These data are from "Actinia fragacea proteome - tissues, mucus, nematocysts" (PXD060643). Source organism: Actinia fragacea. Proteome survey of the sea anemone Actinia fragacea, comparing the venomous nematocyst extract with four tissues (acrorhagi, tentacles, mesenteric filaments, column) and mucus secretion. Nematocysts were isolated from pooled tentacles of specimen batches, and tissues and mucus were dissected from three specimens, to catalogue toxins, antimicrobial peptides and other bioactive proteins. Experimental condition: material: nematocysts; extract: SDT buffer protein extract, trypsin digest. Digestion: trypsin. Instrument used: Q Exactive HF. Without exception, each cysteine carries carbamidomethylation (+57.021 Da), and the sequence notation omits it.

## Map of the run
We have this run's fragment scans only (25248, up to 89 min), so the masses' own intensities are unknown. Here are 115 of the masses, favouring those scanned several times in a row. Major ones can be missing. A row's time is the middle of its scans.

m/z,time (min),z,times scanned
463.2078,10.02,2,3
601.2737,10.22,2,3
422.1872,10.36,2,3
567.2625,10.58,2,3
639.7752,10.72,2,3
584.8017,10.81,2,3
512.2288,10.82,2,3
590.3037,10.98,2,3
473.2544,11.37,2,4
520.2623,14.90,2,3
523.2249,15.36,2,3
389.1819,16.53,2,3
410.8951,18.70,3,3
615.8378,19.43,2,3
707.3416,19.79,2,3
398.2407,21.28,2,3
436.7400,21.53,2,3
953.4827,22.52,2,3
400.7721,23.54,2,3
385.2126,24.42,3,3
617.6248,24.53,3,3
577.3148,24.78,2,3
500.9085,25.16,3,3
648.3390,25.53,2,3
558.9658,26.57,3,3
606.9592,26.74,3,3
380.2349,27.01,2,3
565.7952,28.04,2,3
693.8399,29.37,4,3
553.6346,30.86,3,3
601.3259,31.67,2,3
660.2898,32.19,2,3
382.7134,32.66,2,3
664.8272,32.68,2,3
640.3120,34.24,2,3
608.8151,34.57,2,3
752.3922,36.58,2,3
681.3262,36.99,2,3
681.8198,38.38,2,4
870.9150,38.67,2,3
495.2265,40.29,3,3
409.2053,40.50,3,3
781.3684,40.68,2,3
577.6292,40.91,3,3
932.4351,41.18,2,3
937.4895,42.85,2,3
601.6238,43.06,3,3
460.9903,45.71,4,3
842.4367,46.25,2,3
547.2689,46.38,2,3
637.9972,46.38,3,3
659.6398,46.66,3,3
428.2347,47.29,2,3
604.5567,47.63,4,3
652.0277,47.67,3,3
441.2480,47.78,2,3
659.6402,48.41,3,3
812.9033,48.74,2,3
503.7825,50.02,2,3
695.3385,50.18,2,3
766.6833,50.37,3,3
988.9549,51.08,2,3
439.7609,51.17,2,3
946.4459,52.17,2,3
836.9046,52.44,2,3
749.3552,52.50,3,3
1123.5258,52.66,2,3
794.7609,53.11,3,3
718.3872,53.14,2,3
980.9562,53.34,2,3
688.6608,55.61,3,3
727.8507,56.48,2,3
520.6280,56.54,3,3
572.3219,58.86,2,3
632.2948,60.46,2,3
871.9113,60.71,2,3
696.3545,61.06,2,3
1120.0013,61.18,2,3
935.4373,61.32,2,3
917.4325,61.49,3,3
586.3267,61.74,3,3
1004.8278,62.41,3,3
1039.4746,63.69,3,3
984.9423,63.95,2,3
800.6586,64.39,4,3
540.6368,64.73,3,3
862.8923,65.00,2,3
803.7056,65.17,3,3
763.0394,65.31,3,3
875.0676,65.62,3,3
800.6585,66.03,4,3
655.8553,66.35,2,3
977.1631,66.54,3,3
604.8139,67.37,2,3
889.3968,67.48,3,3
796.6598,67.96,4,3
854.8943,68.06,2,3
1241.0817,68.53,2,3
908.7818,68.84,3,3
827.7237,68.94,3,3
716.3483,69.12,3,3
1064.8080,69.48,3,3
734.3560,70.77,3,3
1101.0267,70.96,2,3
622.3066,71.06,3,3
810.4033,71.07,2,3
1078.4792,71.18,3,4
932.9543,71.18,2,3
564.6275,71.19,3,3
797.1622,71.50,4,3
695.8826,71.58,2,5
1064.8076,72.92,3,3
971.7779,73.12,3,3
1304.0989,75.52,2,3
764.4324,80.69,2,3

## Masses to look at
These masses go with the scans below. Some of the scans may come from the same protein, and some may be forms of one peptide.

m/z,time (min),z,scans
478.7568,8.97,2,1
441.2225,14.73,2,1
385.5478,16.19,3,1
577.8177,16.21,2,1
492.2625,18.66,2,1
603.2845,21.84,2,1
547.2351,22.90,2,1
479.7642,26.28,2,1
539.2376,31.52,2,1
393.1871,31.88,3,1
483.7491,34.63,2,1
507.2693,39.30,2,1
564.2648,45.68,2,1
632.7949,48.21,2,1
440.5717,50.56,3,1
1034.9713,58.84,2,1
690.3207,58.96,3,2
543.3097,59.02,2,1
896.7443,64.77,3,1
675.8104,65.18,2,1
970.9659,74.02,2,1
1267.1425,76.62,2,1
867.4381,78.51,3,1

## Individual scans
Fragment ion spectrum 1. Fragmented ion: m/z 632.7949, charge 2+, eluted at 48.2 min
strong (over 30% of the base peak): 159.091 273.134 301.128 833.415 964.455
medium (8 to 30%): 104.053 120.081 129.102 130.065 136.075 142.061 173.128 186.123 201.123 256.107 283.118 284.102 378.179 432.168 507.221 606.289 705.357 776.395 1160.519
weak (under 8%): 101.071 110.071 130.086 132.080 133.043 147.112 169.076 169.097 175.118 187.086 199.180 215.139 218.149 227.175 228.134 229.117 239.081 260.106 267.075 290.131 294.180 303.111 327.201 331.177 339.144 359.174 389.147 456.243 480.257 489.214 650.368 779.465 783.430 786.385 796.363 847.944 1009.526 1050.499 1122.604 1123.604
Fragment annotation: 147.112 -> y1; 218.149 -> y2; 378.179 -> y3; 507.221 -> y4; 606.289 -> y5; 705.357 -> y6; 776.395 -> y7; 833.415 -> y8; 964.455 -> y9; 301.128 -> b2; 432.168 -> b3; 129.102 -> y1-H2O; 130.086 -> y1-NH3; 201.123 -> y2-NH3; 489.214 -> y4-H2O; 283.118 -> b2-H2O; 284.102 -> b2-NH3; 273.134 -> a2; 228.134 -> GAV internal; 229.117 -> VE internal; 260.106 -> MGA internal; 327.201 -> GAVV internal; 359.174 -> MGAV internal; 389.147 -> VEC internal; 104.053 -> immonium M; 133.043 -> immonium C(cam); 159.091 -> immonium W
Leading candidate: NWMGAVVECAK (confidence 99%)
Protein: Nascent polypeptide-associated complex subunit alpha, muscle-specific form-like isoform X1 (LOC116289450, A0A6P8H9N4, Actinia tenebrosa)

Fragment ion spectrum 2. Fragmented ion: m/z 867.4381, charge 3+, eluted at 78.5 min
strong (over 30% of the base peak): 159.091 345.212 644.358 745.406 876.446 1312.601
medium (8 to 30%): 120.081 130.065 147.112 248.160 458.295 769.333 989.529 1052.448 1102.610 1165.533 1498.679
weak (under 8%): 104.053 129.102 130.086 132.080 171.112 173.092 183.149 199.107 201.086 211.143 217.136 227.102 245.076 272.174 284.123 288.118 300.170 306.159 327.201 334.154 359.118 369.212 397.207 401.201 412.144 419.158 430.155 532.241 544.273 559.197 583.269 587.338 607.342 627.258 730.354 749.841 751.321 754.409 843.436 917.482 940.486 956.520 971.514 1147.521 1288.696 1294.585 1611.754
Fragment annotation: none
Leading candidate: not identified

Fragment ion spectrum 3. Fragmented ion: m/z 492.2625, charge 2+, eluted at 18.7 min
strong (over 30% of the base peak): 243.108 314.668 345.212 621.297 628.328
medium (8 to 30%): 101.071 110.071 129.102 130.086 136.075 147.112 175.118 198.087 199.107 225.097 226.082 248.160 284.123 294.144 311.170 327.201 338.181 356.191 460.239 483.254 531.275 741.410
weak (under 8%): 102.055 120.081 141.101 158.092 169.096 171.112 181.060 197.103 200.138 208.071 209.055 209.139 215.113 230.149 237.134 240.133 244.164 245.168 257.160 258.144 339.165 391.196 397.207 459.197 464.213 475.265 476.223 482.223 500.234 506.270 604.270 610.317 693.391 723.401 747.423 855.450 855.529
Fragment annotation: 147.112 -> y1; 248.160 -> y2; 345.212 -> y3; 460.239 -> y4; 531.275 -> y5; 628.328 -> y6; 314.668 -> y6²⁺; 741.410 -> y7; 855.450 -> y8; 243.108 -> b2; 356.191 -> b3; 129.102 -> y1-H2O; 130.086 -> y1-NH3; 230.149 -> y2-H2O; 327.201 -> y3-H2O; 610.317 -> y6-H2O; 723.401 -> y7-H2O; 225.097 -> b2-H2O; 226.082 -> b2-NH3; 338.181 -> b3-H2O; 339.165 -> b3-NH3; 506.270 -> b5-H2O; 621.297 -> b6-H2O; 101.071 -> a1; 215.113 -> a2; 483.254 -> precursor-H2O²⁺; 141.101 -> PA-CO internal; 169.096 -> PA internal; 171.112 -> PT-CO internal; 199.107 -> PT internal; 284.123 -> PAD internal; 397.207 -> LPAD internal; 482.223 -> PADPT internal
Leading candidate: QNLPADPTK (confidence 99%)
Protein: Nascent polypeptide-associated complex subunit alpha, muscle-specific form-like isoform X1 (LOC116289450, A0A6P8H9N4, Actinia tenebrosa)

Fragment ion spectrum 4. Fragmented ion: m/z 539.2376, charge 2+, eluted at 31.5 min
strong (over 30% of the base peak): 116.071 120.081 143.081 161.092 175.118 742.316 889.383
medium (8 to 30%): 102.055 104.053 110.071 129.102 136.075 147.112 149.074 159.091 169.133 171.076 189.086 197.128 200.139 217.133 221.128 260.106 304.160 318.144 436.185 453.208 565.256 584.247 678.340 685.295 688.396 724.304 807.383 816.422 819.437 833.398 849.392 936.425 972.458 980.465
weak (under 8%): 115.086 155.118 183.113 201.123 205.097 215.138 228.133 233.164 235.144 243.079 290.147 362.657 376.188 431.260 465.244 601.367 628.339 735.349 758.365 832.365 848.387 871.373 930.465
Fragment annotation: 175.118 -> y1; 290.147 -> y2; 453.208 -> y3; 584.247 -> y4; 685.295 -> y5; 742.316 -> y6; 889.383 -> y7; 189.086 -> b2; 436.185 -> y3-NH3; 724.304 -> y6-H2O; 362.657 -> y6-H2O²⁺; 871.373 -> y7-H2O; 171.076 -> b2-H2O; 318.144 -> b3-H2O; 161.092 -> a2; 205.097 -> FG internal; 104.053 -> immonium M; 120.081 -> immonium F; 136.075 -> immonium Y
Leading candidate: STFGTMYDR (confidence 99%)
Protein: Nascent polypeptide-associated complex subunit alpha, muscle-specific form-like isoform X1 (LOC116289450, A0A6P8H9N4, Actinia tenebrosa)

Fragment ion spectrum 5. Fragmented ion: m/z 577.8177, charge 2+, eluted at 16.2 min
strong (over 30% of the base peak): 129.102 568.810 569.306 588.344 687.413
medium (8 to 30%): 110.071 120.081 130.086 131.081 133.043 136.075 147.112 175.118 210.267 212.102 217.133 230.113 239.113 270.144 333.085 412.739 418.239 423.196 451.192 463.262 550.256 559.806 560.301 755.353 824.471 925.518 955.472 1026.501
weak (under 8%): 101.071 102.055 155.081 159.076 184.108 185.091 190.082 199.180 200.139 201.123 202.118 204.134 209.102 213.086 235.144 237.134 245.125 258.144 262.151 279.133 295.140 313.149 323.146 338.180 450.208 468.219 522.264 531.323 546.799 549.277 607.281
Fragment annotation: 175.118 -> y1; 262.151 -> y2; 418.239 -> y4; 531.323 -> y5; 588.344 -> y6; 687.413 -> y7; 824.471 -> y8; 412.739 -> y8²⁺; 925.518 -> y9; 463.262 -> y9²⁺; 230.113 -> b2; 468.219 -> b4; 245.125 -> y2-NH3; 212.102 -> b2-H2O; 213.086 -> b2-NH3; 313.149 -> b3-H2O; 450.208 -> b4-H2O; 451.192 -> b4-NH3; 549.277 -> b5-H2O; 550.256 -> b5-NH3; 607.281 -> b6-NH3; 101.071 -> a1; 202.118 -> a2; 568.810 -> precursor-H2O²⁺; 569.306 -> precursor-NH3²⁺; 237.134 -> HV internal; 239.113 -> TH internal; 338.180 -> THV internal; 110.071 -> immonium H
Leading candidate: QTTHVGIGVSR (confidence 99%)
Protein: Nascent polypeptide-associated complex subunit alpha, muscle-specific form-like isoform X1 (LOC116289450, A0A6P8H9N4, Actinia tenebrosa)

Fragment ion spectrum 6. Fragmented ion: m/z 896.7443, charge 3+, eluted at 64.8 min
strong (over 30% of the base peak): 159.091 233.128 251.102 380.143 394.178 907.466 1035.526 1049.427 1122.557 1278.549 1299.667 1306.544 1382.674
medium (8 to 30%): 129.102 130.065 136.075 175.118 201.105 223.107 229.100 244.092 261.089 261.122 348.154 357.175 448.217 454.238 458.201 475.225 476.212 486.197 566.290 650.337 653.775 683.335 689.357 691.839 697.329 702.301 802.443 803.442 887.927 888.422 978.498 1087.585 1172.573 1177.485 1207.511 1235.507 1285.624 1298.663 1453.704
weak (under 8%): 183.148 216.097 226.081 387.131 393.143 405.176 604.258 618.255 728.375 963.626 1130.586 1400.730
Fragment annotation: 175.118 -> y1; 697.329 -> y5; 907.466 -> y7; 454.238 -> y7²⁺; 978.498 -> y8; 1035.526 -> y9; 1122.557 -> y10; 1285.624 -> y11; 1382.674 -> y12; 691.839 -> y12²⁺; 1453.704 -> y13; 1049.427 -> b9; 1235.507 -> b10; 618.255 -> b10²⁺; 1306.544 -> b11; 653.775 -> b11²⁺; 702.301 -> b12²⁺; 1207.511 -> a10; 1278.549 -> a11; 216.097 -> SGA internal; 223.107 -> YS-CO internal; 233.128 -> PY-CO internal; 251.102 -> YS internal; 261.122 -> PY internal; 348.154 -> PYS internal; 405.176 -> PYSG internal; 476.212 -> PYSGA internal; 136.075 -> immonium Y; 159.091 -> immonium W
Leading candidate: TTCNDRETAWAPYSGAPIM[Oxidation]FLDR (confidence 90%)
Protein: Uncharacterized protein LOC116293367 (LOC116293367, A0A6P8HVM5, Actinia tenebrosa)

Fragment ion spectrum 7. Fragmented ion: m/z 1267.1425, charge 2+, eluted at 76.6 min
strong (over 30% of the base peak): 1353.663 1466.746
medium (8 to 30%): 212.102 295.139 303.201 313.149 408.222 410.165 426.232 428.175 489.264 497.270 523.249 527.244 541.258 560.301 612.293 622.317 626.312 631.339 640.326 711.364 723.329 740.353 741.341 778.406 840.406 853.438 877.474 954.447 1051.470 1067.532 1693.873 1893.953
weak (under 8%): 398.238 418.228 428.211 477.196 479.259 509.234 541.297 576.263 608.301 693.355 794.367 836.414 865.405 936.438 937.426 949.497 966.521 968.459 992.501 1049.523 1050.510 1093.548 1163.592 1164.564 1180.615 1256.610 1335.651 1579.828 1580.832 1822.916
Fragment annotation: 303.201 -> y3; 418.228 -> y4; 489.264 -> y5; 560.301 -> y6; 631.339 -> y7; 778.406 -> y8; 877.474 -> y9; 992.501 -> y10; 1093.548 -> y11; 1256.610 -> y12; 1353.663 -> y13; 1466.746 -> y14; 1579.828 -> y15; 1693.873 -> y16; 1822.916 -> y17; 711.364 -> b7; 840.406 -> b8; 954.447 -> b9; 1067.532 -> b10; 1180.615 -> b11; 1335.651 -> y13-H2O; 693.355 -> b7-H2O; 936.438 -> b9-H2O; 937.426 -> b9-NH3; 1049.523 -> b10-H2O; 1050.510 -> b10-NH3; 1163.592 -> b11-NH3; 212.102 -> PN internal; 477.196 -> PYTD internal; 497.270 -> PNALT internal; 576.263 -> PYTDV internal; 626.312 -> PNALTE internal; 723.329 -> PYTDVF internal; 1580.832 -> y15 isotope
Leading candidate: VN[Deamidated]PNALTENILPYTDVFAAADGVK (confidence 50%) or VNPN[Deamidated]ALTENILPYTDVFAAADGVK (confidence 40%)
Same sequence; the site is what is uncertain.
Protein: Nascent polypeptide-associated complex subunit alpha, muscle-specific form-like isoform X1 (LOC116289450, A0A6P8H9N4, Actinia tenebrosa)

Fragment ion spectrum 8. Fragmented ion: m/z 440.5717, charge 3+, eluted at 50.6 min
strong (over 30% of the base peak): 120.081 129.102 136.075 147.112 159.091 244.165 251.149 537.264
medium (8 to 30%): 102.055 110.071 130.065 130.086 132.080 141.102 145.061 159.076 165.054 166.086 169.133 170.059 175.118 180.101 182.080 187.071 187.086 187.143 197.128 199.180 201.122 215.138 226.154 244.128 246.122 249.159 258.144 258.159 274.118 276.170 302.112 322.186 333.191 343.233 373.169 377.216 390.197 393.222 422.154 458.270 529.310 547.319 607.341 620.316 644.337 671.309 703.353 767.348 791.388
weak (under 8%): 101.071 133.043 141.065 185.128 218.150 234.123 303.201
Fragment annotation: 147.112 -> y1; 244.165 -> y2; 343.233 -> y3; 529.310 -> y4; 644.337 -> y5; 276.170 -> b2; 377.216 -> b3; 547.319 -> b5; 791.388 -> b7; 129.102 -> y1-H2O; 130.086 -> y1-NH3; 226.154 -> y2-H2O; 258.159 -> b2-H2O; 102.055 -> immonium E; 120.081 -> immonium F; 159.091 -> immonium W
Leading candidate: KFTLGEDWVPK (confidence 99%)
Protein: Ubiquitin carboxyl-terminal hydrolase (LOC116289244, A0A6P8HA04, Actinia tenebrosa)

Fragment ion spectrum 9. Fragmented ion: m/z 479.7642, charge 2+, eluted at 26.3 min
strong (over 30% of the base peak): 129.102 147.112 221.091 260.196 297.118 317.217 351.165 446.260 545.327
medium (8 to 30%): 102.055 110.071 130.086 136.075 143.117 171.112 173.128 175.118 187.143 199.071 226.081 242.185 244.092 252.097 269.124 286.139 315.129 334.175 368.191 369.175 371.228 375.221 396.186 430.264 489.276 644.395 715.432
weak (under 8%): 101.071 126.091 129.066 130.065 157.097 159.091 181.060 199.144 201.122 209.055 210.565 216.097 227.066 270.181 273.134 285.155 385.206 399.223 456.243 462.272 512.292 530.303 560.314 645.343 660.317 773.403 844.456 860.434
Fragment annotation: 147.112 -> y1; 260.196 -> y2; 375.221 -> y3; 446.260 -> y4; 545.327 -> y5; 644.395 -> y6; 715.432 -> y7; 244.092 -> b2; 315.129 -> b3; 129.102 -> y1-H2O; 130.086 -> y1-NH3; 242.185 -> y2-H2O; 226.081 -> b2-H2O; 227.066 -> b2-NH3; 297.118 -> b3-H2O; 396.186 -> b4-H2O; 102.055 -> a1; 216.097 -> a2; 143.117 -> AV-CO internal; 171.112 -> AV internal; 199.144 -> VV internal; 270.181 -> AVV internal; 285.155 -> NAV internal; 286.139 -> VAD internal; 385.206 -> VVAD internal; 399.223 -> VADI internal
Leading candidate: ENAVVADIK (confidence 99%)
Protein: Nascent polypeptide-associated complex subunit alpha, muscle-specific form-like isoform X1 (LOC116289450, A0A6P8H9N4, Actinia tenebrosa)

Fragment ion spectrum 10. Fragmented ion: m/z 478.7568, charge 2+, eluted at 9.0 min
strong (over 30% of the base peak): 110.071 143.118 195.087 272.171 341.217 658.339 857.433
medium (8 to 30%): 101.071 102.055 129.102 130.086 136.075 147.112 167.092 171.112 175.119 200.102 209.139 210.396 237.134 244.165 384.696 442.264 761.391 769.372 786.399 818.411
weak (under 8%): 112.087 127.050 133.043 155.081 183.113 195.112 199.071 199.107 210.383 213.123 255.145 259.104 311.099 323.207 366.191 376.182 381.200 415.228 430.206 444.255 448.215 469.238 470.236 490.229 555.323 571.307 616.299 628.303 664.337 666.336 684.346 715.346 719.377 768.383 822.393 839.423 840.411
Fragment annotation: 147.112 -> y1; 244.165 -> y2; 341.217 -> y3; 442.264 -> y4; 571.307 -> y5; 658.339 -> y6; 786.399 -> y7; 857.433 -> y8; 171.112 -> b2; 129.102 -> y1-H2O; 130.086 -> y1-NH3; 323.207 -> y3-H2O; 213.123 -> y4-NH3²⁺; 768.383 -> y7-H2O; 769.372 -> y7-NH3; 384.696 -> y7-H2O²⁺; 839.423 -> y8-H2O; 840.411 -> y8-NH3; 143.118 -> a2; 195.112 -> PP internal; 199.107 -> TP internal; 200.102 -> AQ internal; 101.071 -> immonium Q; 102.055 -> immonium E
Leading candidate: VAQSETPPK (confidence 99%)
Protein: Ubiquitin carboxyl-terminal hydrolase (LOC116289244, A0A6P8HA04, Actinia tenebrosa)
Probably mixed in: HGPGYATPR [z=2] - 175.119 -> y1; 195.087 -> b2; 272.171 -> y2; 444.255 -> y4; 664.337 -> y6; 761.391 -> y7; 818.411 -> y8

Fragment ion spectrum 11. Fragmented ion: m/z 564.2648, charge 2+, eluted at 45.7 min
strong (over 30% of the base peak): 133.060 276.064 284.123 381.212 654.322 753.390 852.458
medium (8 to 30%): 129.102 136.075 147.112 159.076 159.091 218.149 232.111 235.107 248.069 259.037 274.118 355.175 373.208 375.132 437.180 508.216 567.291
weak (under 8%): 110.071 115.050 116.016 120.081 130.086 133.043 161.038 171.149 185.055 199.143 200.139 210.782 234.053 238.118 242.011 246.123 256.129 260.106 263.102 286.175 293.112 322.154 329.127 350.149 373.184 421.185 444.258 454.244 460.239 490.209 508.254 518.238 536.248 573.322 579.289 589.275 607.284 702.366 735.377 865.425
Fragment annotation: 147.112 -> y1; 218.149 -> y2; 381.212 -> y3; 567.291 -> y4; 654.322 -> y5; 753.390 -> y6; 852.458 -> y7; 276.064 -> b2; 375.132 -> b3; 129.102 -> y1-H2O; 130.086 -> y1-NH3; 200.139 -> y2-H2O; 735.377 -> y6-H2O; 248.069 -> a2; 171.149 -> VV-CO internal; 199.143 -> VV internal; 232.111 -> CV-CO internal; 235.107 -> YA internal; 246.123 -> SW-CO internal; 260.106 -> CV internal; 274.118 -> SW internal; 286.175 -> VVS internal; 322.154 -> WY-CO internal; 350.149 -> WY internal; 355.175 -> VSW-H2O internal; 373.184 -> VSW internal; 421.185 -> WYA internal; 437.180 -> SWY internal; 508.216 -> SWYA internal; 536.248 -> VSWY internal; 133.043 -> immonium C(cam); 136.075 -> immonium Y; 159.091 -> immonium W
Leading candidate: DCVVSWYAK (confidence 99%)
Protein: Nascent polypeptide-associated complex subunit alpha, muscle-specific form-like isoform X1 (LOC116289450, A0A6P8H9N4, Actinia tenebrosa)

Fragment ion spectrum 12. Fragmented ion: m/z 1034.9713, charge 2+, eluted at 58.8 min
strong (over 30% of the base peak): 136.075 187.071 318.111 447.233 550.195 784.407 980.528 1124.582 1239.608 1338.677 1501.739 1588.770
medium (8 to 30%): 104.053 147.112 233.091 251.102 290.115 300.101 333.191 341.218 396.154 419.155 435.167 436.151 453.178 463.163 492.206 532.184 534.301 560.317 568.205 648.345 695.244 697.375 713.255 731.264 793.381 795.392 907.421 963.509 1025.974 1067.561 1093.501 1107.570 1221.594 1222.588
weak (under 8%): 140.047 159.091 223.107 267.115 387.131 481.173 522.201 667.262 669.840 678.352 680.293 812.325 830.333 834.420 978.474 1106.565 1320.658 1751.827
Fragment annotation: 147.112 -> y1; 333.191 -> y2; 447.233 -> y3; 560.317 -> y4; 697.375 -> y5; 784.407 -> y6; 980.528 -> y8; 1067.561 -> y9; 1124.582 -> y10; 1239.608 -> y11; 1338.677 -> y12; 669.840 -> y12²⁺; 1501.739 -> y13; 1588.770 -> y14; 1751.827 -> y15; 187.071 -> b2; 318.111 -> b3; 481.173 -> b4; 568.205 -> b5; 731.264 -> b6; 830.333 -> b7; 963.509 -> y8-NH3; 1106.565 -> y10-H2O; 1221.594 -> y11-H2O; 1222.588 -> y11-NH3; 1320.658 -> y12-H2O; 300.101 -> b3-H2O; 463.163 -> b4-H2O; 550.195 -> b5-H2O; 713.255 -> b6-H2O; 812.325 -> b7-H2O; 290.115 -> a3; 453.178 -> a4; 1025.974 -> precursor-H2O²⁺; 223.107 -> YS-CO internal; 233.091 -> YS-H2O internal; 251.102 -> YS internal; 534.301 -> PVSHL internal; 648.345 -> PVSHLN internal; 104.053 -> immonium M; 136.075 -> immonium Y; 159.091 -> immonium W; 1107.570 -> y10-H2O isotope
Leading candidate: EGMYSYVDGSPVSHLNWK (confidence 99%)
Protein: Nascent polypeptide-associated complex subunit alpha, muscle-specific form-like isoform X1 (LOC116289450, A0A6P8H9N4, Actinia tenebrosa)

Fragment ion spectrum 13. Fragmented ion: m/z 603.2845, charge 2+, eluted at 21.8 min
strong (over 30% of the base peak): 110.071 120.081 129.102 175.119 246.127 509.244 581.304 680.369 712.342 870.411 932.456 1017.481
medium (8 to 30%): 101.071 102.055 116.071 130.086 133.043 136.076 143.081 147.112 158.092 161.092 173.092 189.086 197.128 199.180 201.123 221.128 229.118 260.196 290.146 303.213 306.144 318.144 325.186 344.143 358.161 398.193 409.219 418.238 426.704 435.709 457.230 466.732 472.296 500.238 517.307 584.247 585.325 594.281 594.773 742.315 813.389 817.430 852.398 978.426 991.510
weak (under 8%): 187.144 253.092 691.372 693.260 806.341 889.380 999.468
Relative to scan 4, the neutral mass is about 128.09 Da heavier. Shared peaks include scan 4's b2. Shifted by that mass: scan 4's y1 to 303.213 (y2 here), y2 to 418.238 (y3 here), y3 to 581.304 (y4 here), y4 to 712.342 (y5 here), y5 to 813.389 (y6 here).
Fragment annotation: 147.112 -> y1; 303.213 -> y2; 418.238 -> y3; 581.304 -> y4; 712.342 -> y5; 813.389 -> y6; 870.411 -> y7; 435.709 -> y7²⁺; 1017.481 -> y8; 509.244 -> y8²⁺; 189.086 -> b2; 129.102 -> y1-H2O; 130.086 -> y1-NH3; 398.193 -> y6-H2O²⁺; 852.398 -> y7-H2O; 426.704 -> y7-H2O²⁺; 999.468 -> y8-H2O; 500.238 -> y8-H2O²⁺; 318.144 -> b3-H2O; 161.092 -> a2; 594.281 -> precursor-H2O²⁺; 594.773 -> precursor-NH3²⁺; 306.144 -> TFG internal; 120.081 -> immonium F; 136.076 -> immonium Y
Leading candidate: STFGTMYDRK (confidence 99%)
Protein: Nascent polypeptide-associated complex subunit alpha, muscle-specific form-like isoform X1 (LOC116289450, A0A6P8H9N4, Actinia tenebrosa)

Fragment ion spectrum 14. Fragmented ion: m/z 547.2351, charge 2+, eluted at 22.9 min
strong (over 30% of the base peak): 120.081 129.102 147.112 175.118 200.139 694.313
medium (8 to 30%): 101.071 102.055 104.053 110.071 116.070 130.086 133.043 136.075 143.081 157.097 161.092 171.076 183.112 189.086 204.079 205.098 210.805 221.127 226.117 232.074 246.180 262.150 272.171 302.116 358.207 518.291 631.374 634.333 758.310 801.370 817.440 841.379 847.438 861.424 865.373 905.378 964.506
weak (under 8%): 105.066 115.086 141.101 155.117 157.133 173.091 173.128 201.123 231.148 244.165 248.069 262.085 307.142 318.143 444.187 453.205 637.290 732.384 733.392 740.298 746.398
Relative to scan 4, the neutral mass is about 15.99 Da heavier. Shared peaks include scan 4's b2, y1 and y3. Shifted by that mass: that scan's y6 to 758.310, y7 to 905.378.
Fragment annotation: 175.118 -> y1; 453.205 -> y3; 758.310 -> y6; 905.378 -> y7; 189.086 -> b2; 637.290 -> y5-CH4SO; 694.313 -> y6-CH4SO; 740.298 -> y6-H2O; 841.379 -> y7-CH4SO; 444.187 -> y7-H2O²⁺; 171.076 -> b2-H2O; 318.143 -> b3-H2O; 161.092 -> a2; 104.053 -> immonium M; 120.081 -> immonium F; 136.075 -> immonium Y
Leading candidate: STFGTM[Oxidation]YDR (confidence 99%)
Protein: Nascent polypeptide-associated complex subunit alpha, muscle-specific form-like isoform X1 (LOC116289450, A0A6P8H9N4, Actinia tenebrosa)

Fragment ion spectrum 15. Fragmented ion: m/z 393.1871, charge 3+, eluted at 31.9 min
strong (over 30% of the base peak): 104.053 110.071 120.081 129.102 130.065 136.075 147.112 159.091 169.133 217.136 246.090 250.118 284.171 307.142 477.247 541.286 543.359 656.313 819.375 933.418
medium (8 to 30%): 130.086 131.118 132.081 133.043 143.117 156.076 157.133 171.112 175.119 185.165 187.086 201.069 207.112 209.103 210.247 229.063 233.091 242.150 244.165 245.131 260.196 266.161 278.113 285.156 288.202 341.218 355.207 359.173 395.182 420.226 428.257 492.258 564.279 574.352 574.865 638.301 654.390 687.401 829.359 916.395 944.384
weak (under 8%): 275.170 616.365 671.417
Fragment annotation: 147.112 -> y1; 284.171 -> y2; 355.207 -> y3; 541.286 -> y4; 656.313 -> y5; 819.375 -> y6; 933.418 -> y7; 245.131 -> b2; 359.173 -> b3; 129.102 -> y1-H2O; 130.086 -> y1-NH3; 266.161 -> y2-H2O; 638.301 -> y5-H2O; 916.395 -> y7-NH3; 217.136 -> a2; 209.103 -> AH internal; 246.090 -> MN internal; 250.118 -> NY-CO internal; 278.113 -> NY internal; 395.182 -> WAH internal; 104.053 -> immonium M; 110.071 -> immonium H; 136.075 -> immonium Y; 159.091 -> immonium W
Leading candidate: IMNYDWAHK (confidence 99%)
Protein: Nascent polypeptide-associated complex subunit alpha, muscle-specific form-like isoform X1 (LOC116289450, A0A6P8H9N4, Actinia tenebrosa)

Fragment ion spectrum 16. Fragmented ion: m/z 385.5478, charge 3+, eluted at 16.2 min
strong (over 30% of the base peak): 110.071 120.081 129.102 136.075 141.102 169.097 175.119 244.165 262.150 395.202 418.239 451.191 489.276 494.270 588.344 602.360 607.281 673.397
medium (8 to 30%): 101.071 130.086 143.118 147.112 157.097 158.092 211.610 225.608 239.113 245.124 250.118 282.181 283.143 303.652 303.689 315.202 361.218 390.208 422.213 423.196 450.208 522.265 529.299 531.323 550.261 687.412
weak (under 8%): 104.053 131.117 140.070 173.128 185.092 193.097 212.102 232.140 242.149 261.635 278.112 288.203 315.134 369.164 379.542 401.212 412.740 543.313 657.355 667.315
Same neutral mass as scan 5, at another charge and at about the same time. The peaks in common include scan 5's y1, y2, y4, y5, y6, y7 and y8²⁺.
Fragment annotation: 175.119 -> y1; 262.150 -> y2; 361.218 -> y3; 418.239 -> y4; 531.323 -> y5; 588.344 -> y6; 687.412 -> y7; 412.740 -> y8²⁺; 158.092 -> y1-NH3; 245.124 -> y2-NH3; 401.212 -> y4-NH3; 212.102 -> b2-H2O; 450.208 -> b4-H2O; 451.191 -> b4-NH3; 225.608 -> b4-H2O²⁺; 550.261 -> b5-NH3; 607.281 -> b6-NH3; 303.652 -> b6-H2O²⁺; 101.071 -> a1; 379.542 -> precursor-H2O³⁺; 395.202 -> THVG internal; 110.071 -> immonium H
Leading candidate: QTTHVGIGVSR (confidence 99%)
Protein: Nascent polypeptide-associated complex subunit alpha, muscle-specific form-like isoform X1 (LOC116289450, A0A6P8H9N4, Actinia tenebrosa)

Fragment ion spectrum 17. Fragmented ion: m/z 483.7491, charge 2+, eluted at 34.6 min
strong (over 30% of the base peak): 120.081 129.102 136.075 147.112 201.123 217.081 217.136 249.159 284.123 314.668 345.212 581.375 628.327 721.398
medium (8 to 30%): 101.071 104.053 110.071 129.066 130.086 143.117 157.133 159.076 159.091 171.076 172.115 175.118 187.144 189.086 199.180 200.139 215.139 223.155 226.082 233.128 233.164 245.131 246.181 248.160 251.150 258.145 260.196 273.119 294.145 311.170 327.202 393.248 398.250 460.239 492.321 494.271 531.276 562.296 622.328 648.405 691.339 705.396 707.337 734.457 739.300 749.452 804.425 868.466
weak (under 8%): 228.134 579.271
Against scan 3, this peptide measures about 17.03 Da lighter. The peaks in common include that scan's y1, y2, y3, y4, y5, y6 and y6²⁺. Moved by the same mass: that scan's b2 to 226.082.
Fragment annotation: 147.112 -> y1; 248.160 -> y2; 345.212 -> y3; 460.239 -> y4; 531.276 -> y5; 628.327 -> y6; 314.668 -> y6²⁺; 226.082 -> b2; 129.102 -> y1-H2O; 130.086 -> y1-NH3; 327.202 -> y3-H2O; 311.170 -> a3; 284.123 -> PAD internal; 101.071 -> immonium Q
Leading candidate: [Gln->pyro-Glu]-QNLPADPTK (confidence 99%)
Protein: Nascent polypeptide-associated complex subunit alpha, muscle-specific form-like isoform X1 (LOC116289450, A0A6P8H9N4, Actinia tenebrosa)

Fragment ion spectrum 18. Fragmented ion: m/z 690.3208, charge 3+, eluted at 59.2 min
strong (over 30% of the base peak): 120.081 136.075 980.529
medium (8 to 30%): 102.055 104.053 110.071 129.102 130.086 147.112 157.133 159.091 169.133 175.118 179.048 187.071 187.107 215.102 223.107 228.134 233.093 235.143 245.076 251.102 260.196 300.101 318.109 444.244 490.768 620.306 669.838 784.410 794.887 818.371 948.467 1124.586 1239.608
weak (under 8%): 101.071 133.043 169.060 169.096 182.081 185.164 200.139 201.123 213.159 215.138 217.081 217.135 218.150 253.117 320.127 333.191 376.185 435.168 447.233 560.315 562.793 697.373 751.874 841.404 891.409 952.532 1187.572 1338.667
Same neutral mass as scan 12, in a different charge state and at about the same time. Shared peaks include that scan's y4, y5, y6, y8, y10, y11, y12 and y12²⁺.
Fragment annotation: 147.112 -> y1; 333.191 -> y2; 447.233 -> y3; 560.315 -> y4; 697.373 -> y5; 784.410 -> y6; 980.529 -> y8; 490.768 -> y8²⁺; 1124.586 -> y10; 562.793 -> y10²⁺; 1239.608 -> y11; 620.306 -> y11²⁺; 1338.667 -> y12; 669.838 -> y12²⁺; 794.887 -> y14²⁺; 187.071 -> b2; 318.109 -> b3; 129.102 -> y1-H2O; 130.086 -> y1-NH3; 169.060 -> b2-H2O; 300.101 -> b3-H2O; 102.055 -> a1; 169.096 -> VS-H2O internal; 187.107 -> VS internal; 200.139 -> LN-CO internal; 215.102 -> VD internal; 223.107 -> YS-CO internal; 228.134 -> LN internal; 233.093 -> YS-H2O internal; 251.102 -> YS internal; 104.053 -> immonium M; 110.071 -> immonium H; 136.075 -> immonium Y; 159.091 -> immonium W
Leading candidate: EGMYSYVDGSPVSHLNWK (confidence 99%)
Protein: Nascent polypeptide-associated complex subunit alpha, muscle-specific form-like isoform X1 (LOC116289450, A0A6P8H9N4, Actinia tenebrosa)

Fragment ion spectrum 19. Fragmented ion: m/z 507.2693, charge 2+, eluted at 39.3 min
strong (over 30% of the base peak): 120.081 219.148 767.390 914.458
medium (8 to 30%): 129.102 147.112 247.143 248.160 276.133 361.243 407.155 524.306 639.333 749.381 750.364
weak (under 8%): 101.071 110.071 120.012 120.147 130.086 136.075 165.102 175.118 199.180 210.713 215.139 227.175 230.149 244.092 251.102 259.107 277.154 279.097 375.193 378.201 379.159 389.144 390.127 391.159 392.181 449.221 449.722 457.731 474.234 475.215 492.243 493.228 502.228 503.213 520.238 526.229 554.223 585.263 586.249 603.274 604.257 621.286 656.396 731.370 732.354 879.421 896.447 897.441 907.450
Fragment annotation: 147.112 -> y1; 248.160 -> y2; 361.243 -> y3; 524.306 -> y4; 639.333 -> y5; 767.390 -> y6; 914.458 -> y7; 457.731 -> y7²⁺; 247.143 -> b2; 129.102 -> y1-H2O; 130.086 -> y1-NH3; 230.149 -> y2-H2O; 749.381 -> y6-H2O; 750.364 -> y6-NH3; 375.193 -> y6-H2O²⁺; 896.447 -> y7-H2O; 449.221 -> y7-NH3²⁺; 219.148 -> a2; 215.139 -> LT internal; 244.092 -> QD internal; 251.102 -> DY-CO internal; 276.133 -> FQ internal; 277.154 -> YL internal; 279.097 -> DY internal; 378.201 -> YLT internal; 391.159 -> FQD internal; 392.181 -> DYL internal; 407.155 -> QDY internal; 493.228 -> DYLT internal; 520.238 -> QDYL internal; 554.223 -> FQDY internal; 101.071 -> immonium Q; 120.081 -> immonium F; 136.075 -> immonium Y; 449.722 -> y7-NH3²⁺ isotope
Leading candidate: VFQDYLTK (confidence 99%)
Protein: Nascent polypeptide-associated complex subunit alpha, muscle-specific form-like isoform X1 (LOC116289450, A0A6P8H9N4, Actinia tenebrosa)

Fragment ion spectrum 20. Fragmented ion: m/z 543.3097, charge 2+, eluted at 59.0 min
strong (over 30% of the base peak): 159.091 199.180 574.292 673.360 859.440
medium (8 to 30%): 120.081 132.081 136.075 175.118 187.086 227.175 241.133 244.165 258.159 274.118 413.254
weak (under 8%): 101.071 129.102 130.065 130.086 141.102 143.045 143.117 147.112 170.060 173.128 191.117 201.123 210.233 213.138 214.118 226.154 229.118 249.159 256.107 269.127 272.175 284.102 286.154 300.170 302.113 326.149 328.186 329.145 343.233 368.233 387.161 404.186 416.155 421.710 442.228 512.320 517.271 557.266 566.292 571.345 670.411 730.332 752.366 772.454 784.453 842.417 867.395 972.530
Fragment annotation: 175.118 -> y1; 404.186 -> y3; 517.271 -> y4; 574.292 -> y5; 673.360 -> y6; 859.440 -> y7; 972.530 -> y8; 227.175 -> b2; 413.254 -> b3; 512.320 -> b4; 387.161 -> y3-NH3; 557.266 -> y5-NH3; 842.417 -> y7-NH3; 421.710 -> y7-NH3²⁺; 199.180 -> a2; 258.159 -> WV-CO internal; 272.175 -> LW-CO internal; 286.154 -> WV internal; 300.170 -> LW internal; 159.091 -> immonium W
Leading candidate: LLWVGLNDR (confidence 99%)
Protein: Nascent polypeptide-associated complex subunit alpha, muscle-specific form-like isoform X1 (LOC116289450, A0A6P8H9N4, Actinia tenebrosa)

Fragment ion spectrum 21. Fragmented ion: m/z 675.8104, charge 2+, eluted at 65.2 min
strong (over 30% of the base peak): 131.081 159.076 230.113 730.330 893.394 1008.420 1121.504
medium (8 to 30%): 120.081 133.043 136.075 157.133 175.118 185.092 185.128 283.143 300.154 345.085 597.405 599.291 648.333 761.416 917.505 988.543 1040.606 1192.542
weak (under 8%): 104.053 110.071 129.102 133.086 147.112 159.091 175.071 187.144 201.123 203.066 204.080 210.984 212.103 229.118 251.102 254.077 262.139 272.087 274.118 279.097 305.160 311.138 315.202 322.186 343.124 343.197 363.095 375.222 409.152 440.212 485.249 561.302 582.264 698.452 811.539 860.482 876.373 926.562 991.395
Fragment annotation: 175.118 -> y1; 322.186 -> y2; 485.249 -> y3; 599.291 -> y4; 730.330 -> y5; 893.394 -> y6; 1008.420 -> y7; 1121.504 -> y8; 1192.542 -> y9; 159.076 -> b2; 230.113 -> b3; 343.197 -> b4; 305.160 -> y2-NH3; 582.264 -> y4-NH3; 876.373 -> y6-NH3; 991.395 -> y7-NH3; 212.103 -> b3-H2O; 440.212 -> b5-H2O; 131.081 -> a2; 315.202 -> a4; 157.133 -> AL-CO internal; 185.128 -> AL internal; 201.123 -> LD-CO internal; 229.118 -> LD internal; 251.102 -> DY-CO internal; 279.097 -> DY internal; 300.154 -> ALD internal; 409.152 -> YMN internal; 104.053 -> immonium M; 120.081 -> immonium F; 136.075 -> immonium Y
Leading candidate: SAALDYMNYFR (confidence 99%)
Protein: Nascent polypeptide-associated complex subunit alpha, muscle-specific form-like isoform X1 (LOC116289450, A0A6P8H9N4, Actinia tenebrosa)
Probably mixed in: FYNDLTPILVR [z=2] - 311.138 -> b2; 597.405 -> y5; 698.452 -> y6; 811.539 -> y7; 926.562 -> y8; 1040.606 -> y9

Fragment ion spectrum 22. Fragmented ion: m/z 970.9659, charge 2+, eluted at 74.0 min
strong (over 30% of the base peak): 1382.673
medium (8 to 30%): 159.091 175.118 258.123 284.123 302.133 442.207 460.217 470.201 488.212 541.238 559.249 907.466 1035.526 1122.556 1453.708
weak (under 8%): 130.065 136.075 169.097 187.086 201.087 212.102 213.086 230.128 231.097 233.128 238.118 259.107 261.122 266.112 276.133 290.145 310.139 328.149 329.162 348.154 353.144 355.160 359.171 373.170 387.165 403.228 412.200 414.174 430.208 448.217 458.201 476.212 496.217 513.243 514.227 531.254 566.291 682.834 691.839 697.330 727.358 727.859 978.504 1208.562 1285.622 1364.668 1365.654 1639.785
Against scan 6, this peptide measures about 747.29 Da lighter. Recurring here: that scan's y7, y8, y9, y10, y11, y12, y12²⁺ and y13. Shifted by that mass: that scan's b9 to 302.133 (b3 here), b10 to 488.212 (b4 here), b11 to 559.249 (b5 here).
Fragment annotation: 175.118 -> y1; 290.145 -> y2; 403.228 -> y3; 697.330 -> y5; 907.466 -> y7; 978.504 -> y8; 1035.526 -> y9; 1122.556 -> y10; 1285.622 -> y11; 1382.673 -> y12; 691.839 -> y12²⁺; 1453.708 -> y13; 727.358 -> y13²⁺; 1639.785 -> y14; 231.097 -> b2; 302.133 -> b3; 488.212 -> b4; 559.249 -> b5; 1364.668 -> y12-H2O; 1365.654 -> y12-NH3; 682.834 -> y12-H2O²⁺; 213.086 -> b2-H2O; 284.123 -> b3-H2O; 470.201 -> b4-H2O; 541.238 -> b5-H2O; 460.217 -> a4; 531.254 -> a5; 169.097 -> AP internal; 230.128 -> AW-CO internal; 233.128 -> PY-CO internal; 258.123 -> AW internal; 261.122 -> PY internal; 329.162 -> AWA internal; 348.154 -> PYS internal; 359.171 -> TAW internal; 430.208 -> TAWA internal; 476.212 -> PYSGA internal; 136.075 -> immonium Y; 159.091 -> immonium W; 727.859 -> y13²⁺ isotope
Leading candidate: ETAWAPYSGAPIM[Oxidation]FLDR (confidence 99%)
Protein: Uncharacterized protein LOC116293367 (LOC116293367, A0A6P8HVM5, Actinia tenebrosa)

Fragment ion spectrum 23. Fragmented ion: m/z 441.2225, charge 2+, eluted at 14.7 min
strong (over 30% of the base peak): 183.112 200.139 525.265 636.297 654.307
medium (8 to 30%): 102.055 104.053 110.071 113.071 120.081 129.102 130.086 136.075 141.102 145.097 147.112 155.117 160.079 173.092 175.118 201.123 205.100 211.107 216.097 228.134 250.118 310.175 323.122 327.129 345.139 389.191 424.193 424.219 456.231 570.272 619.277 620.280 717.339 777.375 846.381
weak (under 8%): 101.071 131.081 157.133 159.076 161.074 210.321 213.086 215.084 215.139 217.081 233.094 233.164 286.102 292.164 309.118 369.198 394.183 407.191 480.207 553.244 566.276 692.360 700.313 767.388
Fragment annotation: 147.112 -> y1; 310.175 -> y2; 424.219 -> y3; 525.265 -> y4; 654.307 -> y5; 767.388 -> y6; 228.134 -> b2; 129.102 -> y1-H2O; 130.086 -> y1-NH3; 292.164 -> y2-H2O; 407.191 -> y3-NH3; 636.297 -> y5-H2O; 211.107 -> b2-NH3; 200.139 -> a2; 216.097 -> TN internal; 327.129 -> ETN-H2O internal; 345.139 -> ETN internal; 102.055 -> immonium E; 136.075 -> immonium Y
Leading candidate: NLETNYK (confidence 99%)
Protein: Uncharacterized protein LOC116293367 (LOC116293367, A0A6P8HVM5, Actinia tenebrosa)

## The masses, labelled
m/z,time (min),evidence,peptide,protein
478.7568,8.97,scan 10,VAQSETPPK,Ubiquitin carboxyl-terminal hydrolase (A0A6P8HA04)
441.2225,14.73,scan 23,NLETNYK,Uncharacterized protein LOC116293367 (A0A6P8HVM5)
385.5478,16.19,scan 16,QTTHVGIGVSR,"Nascent polypeptide-associated complex subunit alpha, muscle-specific form-like isoform X1 (A0A6P8H9N4)"
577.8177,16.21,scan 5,QTTHVGIGVSR,"Nascent polypeptide-associated complex subunit alpha, muscle-specific form-like isoform X1 (A0A6P8H9N4)"
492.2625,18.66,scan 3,QNLPADPTK,"Nascent polypeptide-associated complex subunit alpha, muscle-specific form-like isoform X1 (A0A6P8H9N4)"
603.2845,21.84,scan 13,STFGTMYDRK,"Nascent polypeptide-associated complex subunit alpha, muscle-specific form-like isoform X1 (A0A6P8H9N4)"
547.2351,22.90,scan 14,STFGTM[Oxidation]YDR,"Nascent polypeptide-associated complex subunit alpha, muscle-specific form-like isoform X1 (A0A6P8H9N4)"
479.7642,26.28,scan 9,ENAVVADIK,"Nascent polypeptide-associated complex subunit alpha, muscle-specific form-like isoform X1 (A0A6P8H9N4)"
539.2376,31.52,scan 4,STFGTMYDR,"Nascent polypeptide-associated complex subunit alpha, muscle-specific form-like isoform X1 (A0A6P8H9N4)"
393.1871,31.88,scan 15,IMNYDWAHK,"Nascent polypeptide-associated complex subunit alpha, muscle-specific form-like isoform X1 (A0A6P8H9N4)"
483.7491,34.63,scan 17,[Gln->pyro-Glu]-QNLPADPTK,"Nascent polypeptide-associated complex subunit alpha, muscle-specific form-like isoform X1 (A0A6P8H9N4)"
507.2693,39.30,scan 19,VFQDYLTK,"Nascent polypeptide-associated complex subunit alpha, muscle-specific form-like isoform X1 (A0A6P8H9N4)"
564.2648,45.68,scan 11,DCVVSWYAK,"Nascent polypeptide-associated complex subunit alpha, muscle-specific form-like isoform X1 (A0A6P8H9N4)"
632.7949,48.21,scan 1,NWMGAVVECAK,"Nascent polypeptide-associated complex subunit alpha, muscle-specific form-like isoform X1 (A0A6P8H9N4)"
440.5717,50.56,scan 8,KFTLGEDWVPK,Ubiquitin carboxyl-terminal hydrolase (A0A6P8HA04)
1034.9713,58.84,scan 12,EGMYSYVDGSPVSHLNWK,"Nascent polypeptide-associated complex subunit alpha, muscle-specific form-like isoform X1 (A0A6P8H9N4)"
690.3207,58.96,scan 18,EGMYSYVDGSPVSHLNWK,"Nascent polypeptide-associated complex subunit alpha, muscle-specific form-like isoform X1 (A0A6P8H9N4)"
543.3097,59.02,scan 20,LLWVGLNDR,"Nascent polypeptide-associated complex subunit alpha, muscle-specific form-like isoform X1 (A0A6P8H9N4)"
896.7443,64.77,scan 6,TTCNDRETAWAPYSGAPIM[Oxidation]FLDR,Uncharacterized protein LOC116293367 (A0A6P8HVM5)
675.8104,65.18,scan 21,SAALDYMNYFR,"Nascent polypeptide-associated complex subunit alpha, muscle-specific form-like isoform X1 (A0A6P8H9N4)"
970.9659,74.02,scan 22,ETAWAPYSGAPIM[Oxidation]FLDR,Uncharacterized protein LOC116293367 (A0A6P8HVM5)
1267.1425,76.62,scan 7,VN[Deamidated]PNALTENILPYTDVFAAADGVK (site uncertain),"Nascent polypeptide-associated complex subunit alpha, muscle-specific form-like isoform X1 (A0A6P8H9N4)"
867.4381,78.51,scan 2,not assigned,-

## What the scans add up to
- Scans 1, 3, 4, 5, 7, 9, 11, 12, 13, 14, 15, 16, 17, 18, 19, 20 and 21: 13 peptides of Nascent polypeptide-associated complex subunit alpha, muscle-specific form-like isoform X1 (LOC116289450, A0A6P8H9N4, Actinia tenebrosa). These scans cover residues 104-114, 170-187, 203-213, 229-252, 273-292, 311-319, 322-339, 357-366 and 562-578 of its 1243 residues.
- Scans 6, 22 and 23: 3 peptides of Uncharacterized protein LOC116293367 (LOC116293367, A0A6P8HVM5, Actinia tenebrosa). These scans cover residues 63-69 and 94-116 of its 154 residues.
- Scans 8 and 10: 2 peptides of Ubiquitin carboxyl-terminal hydrolase (LOC116289244, A0A6P8HA04, Actinia tenebrosa). These scans cover residues 490-500 and 705-713 of its 725 residues.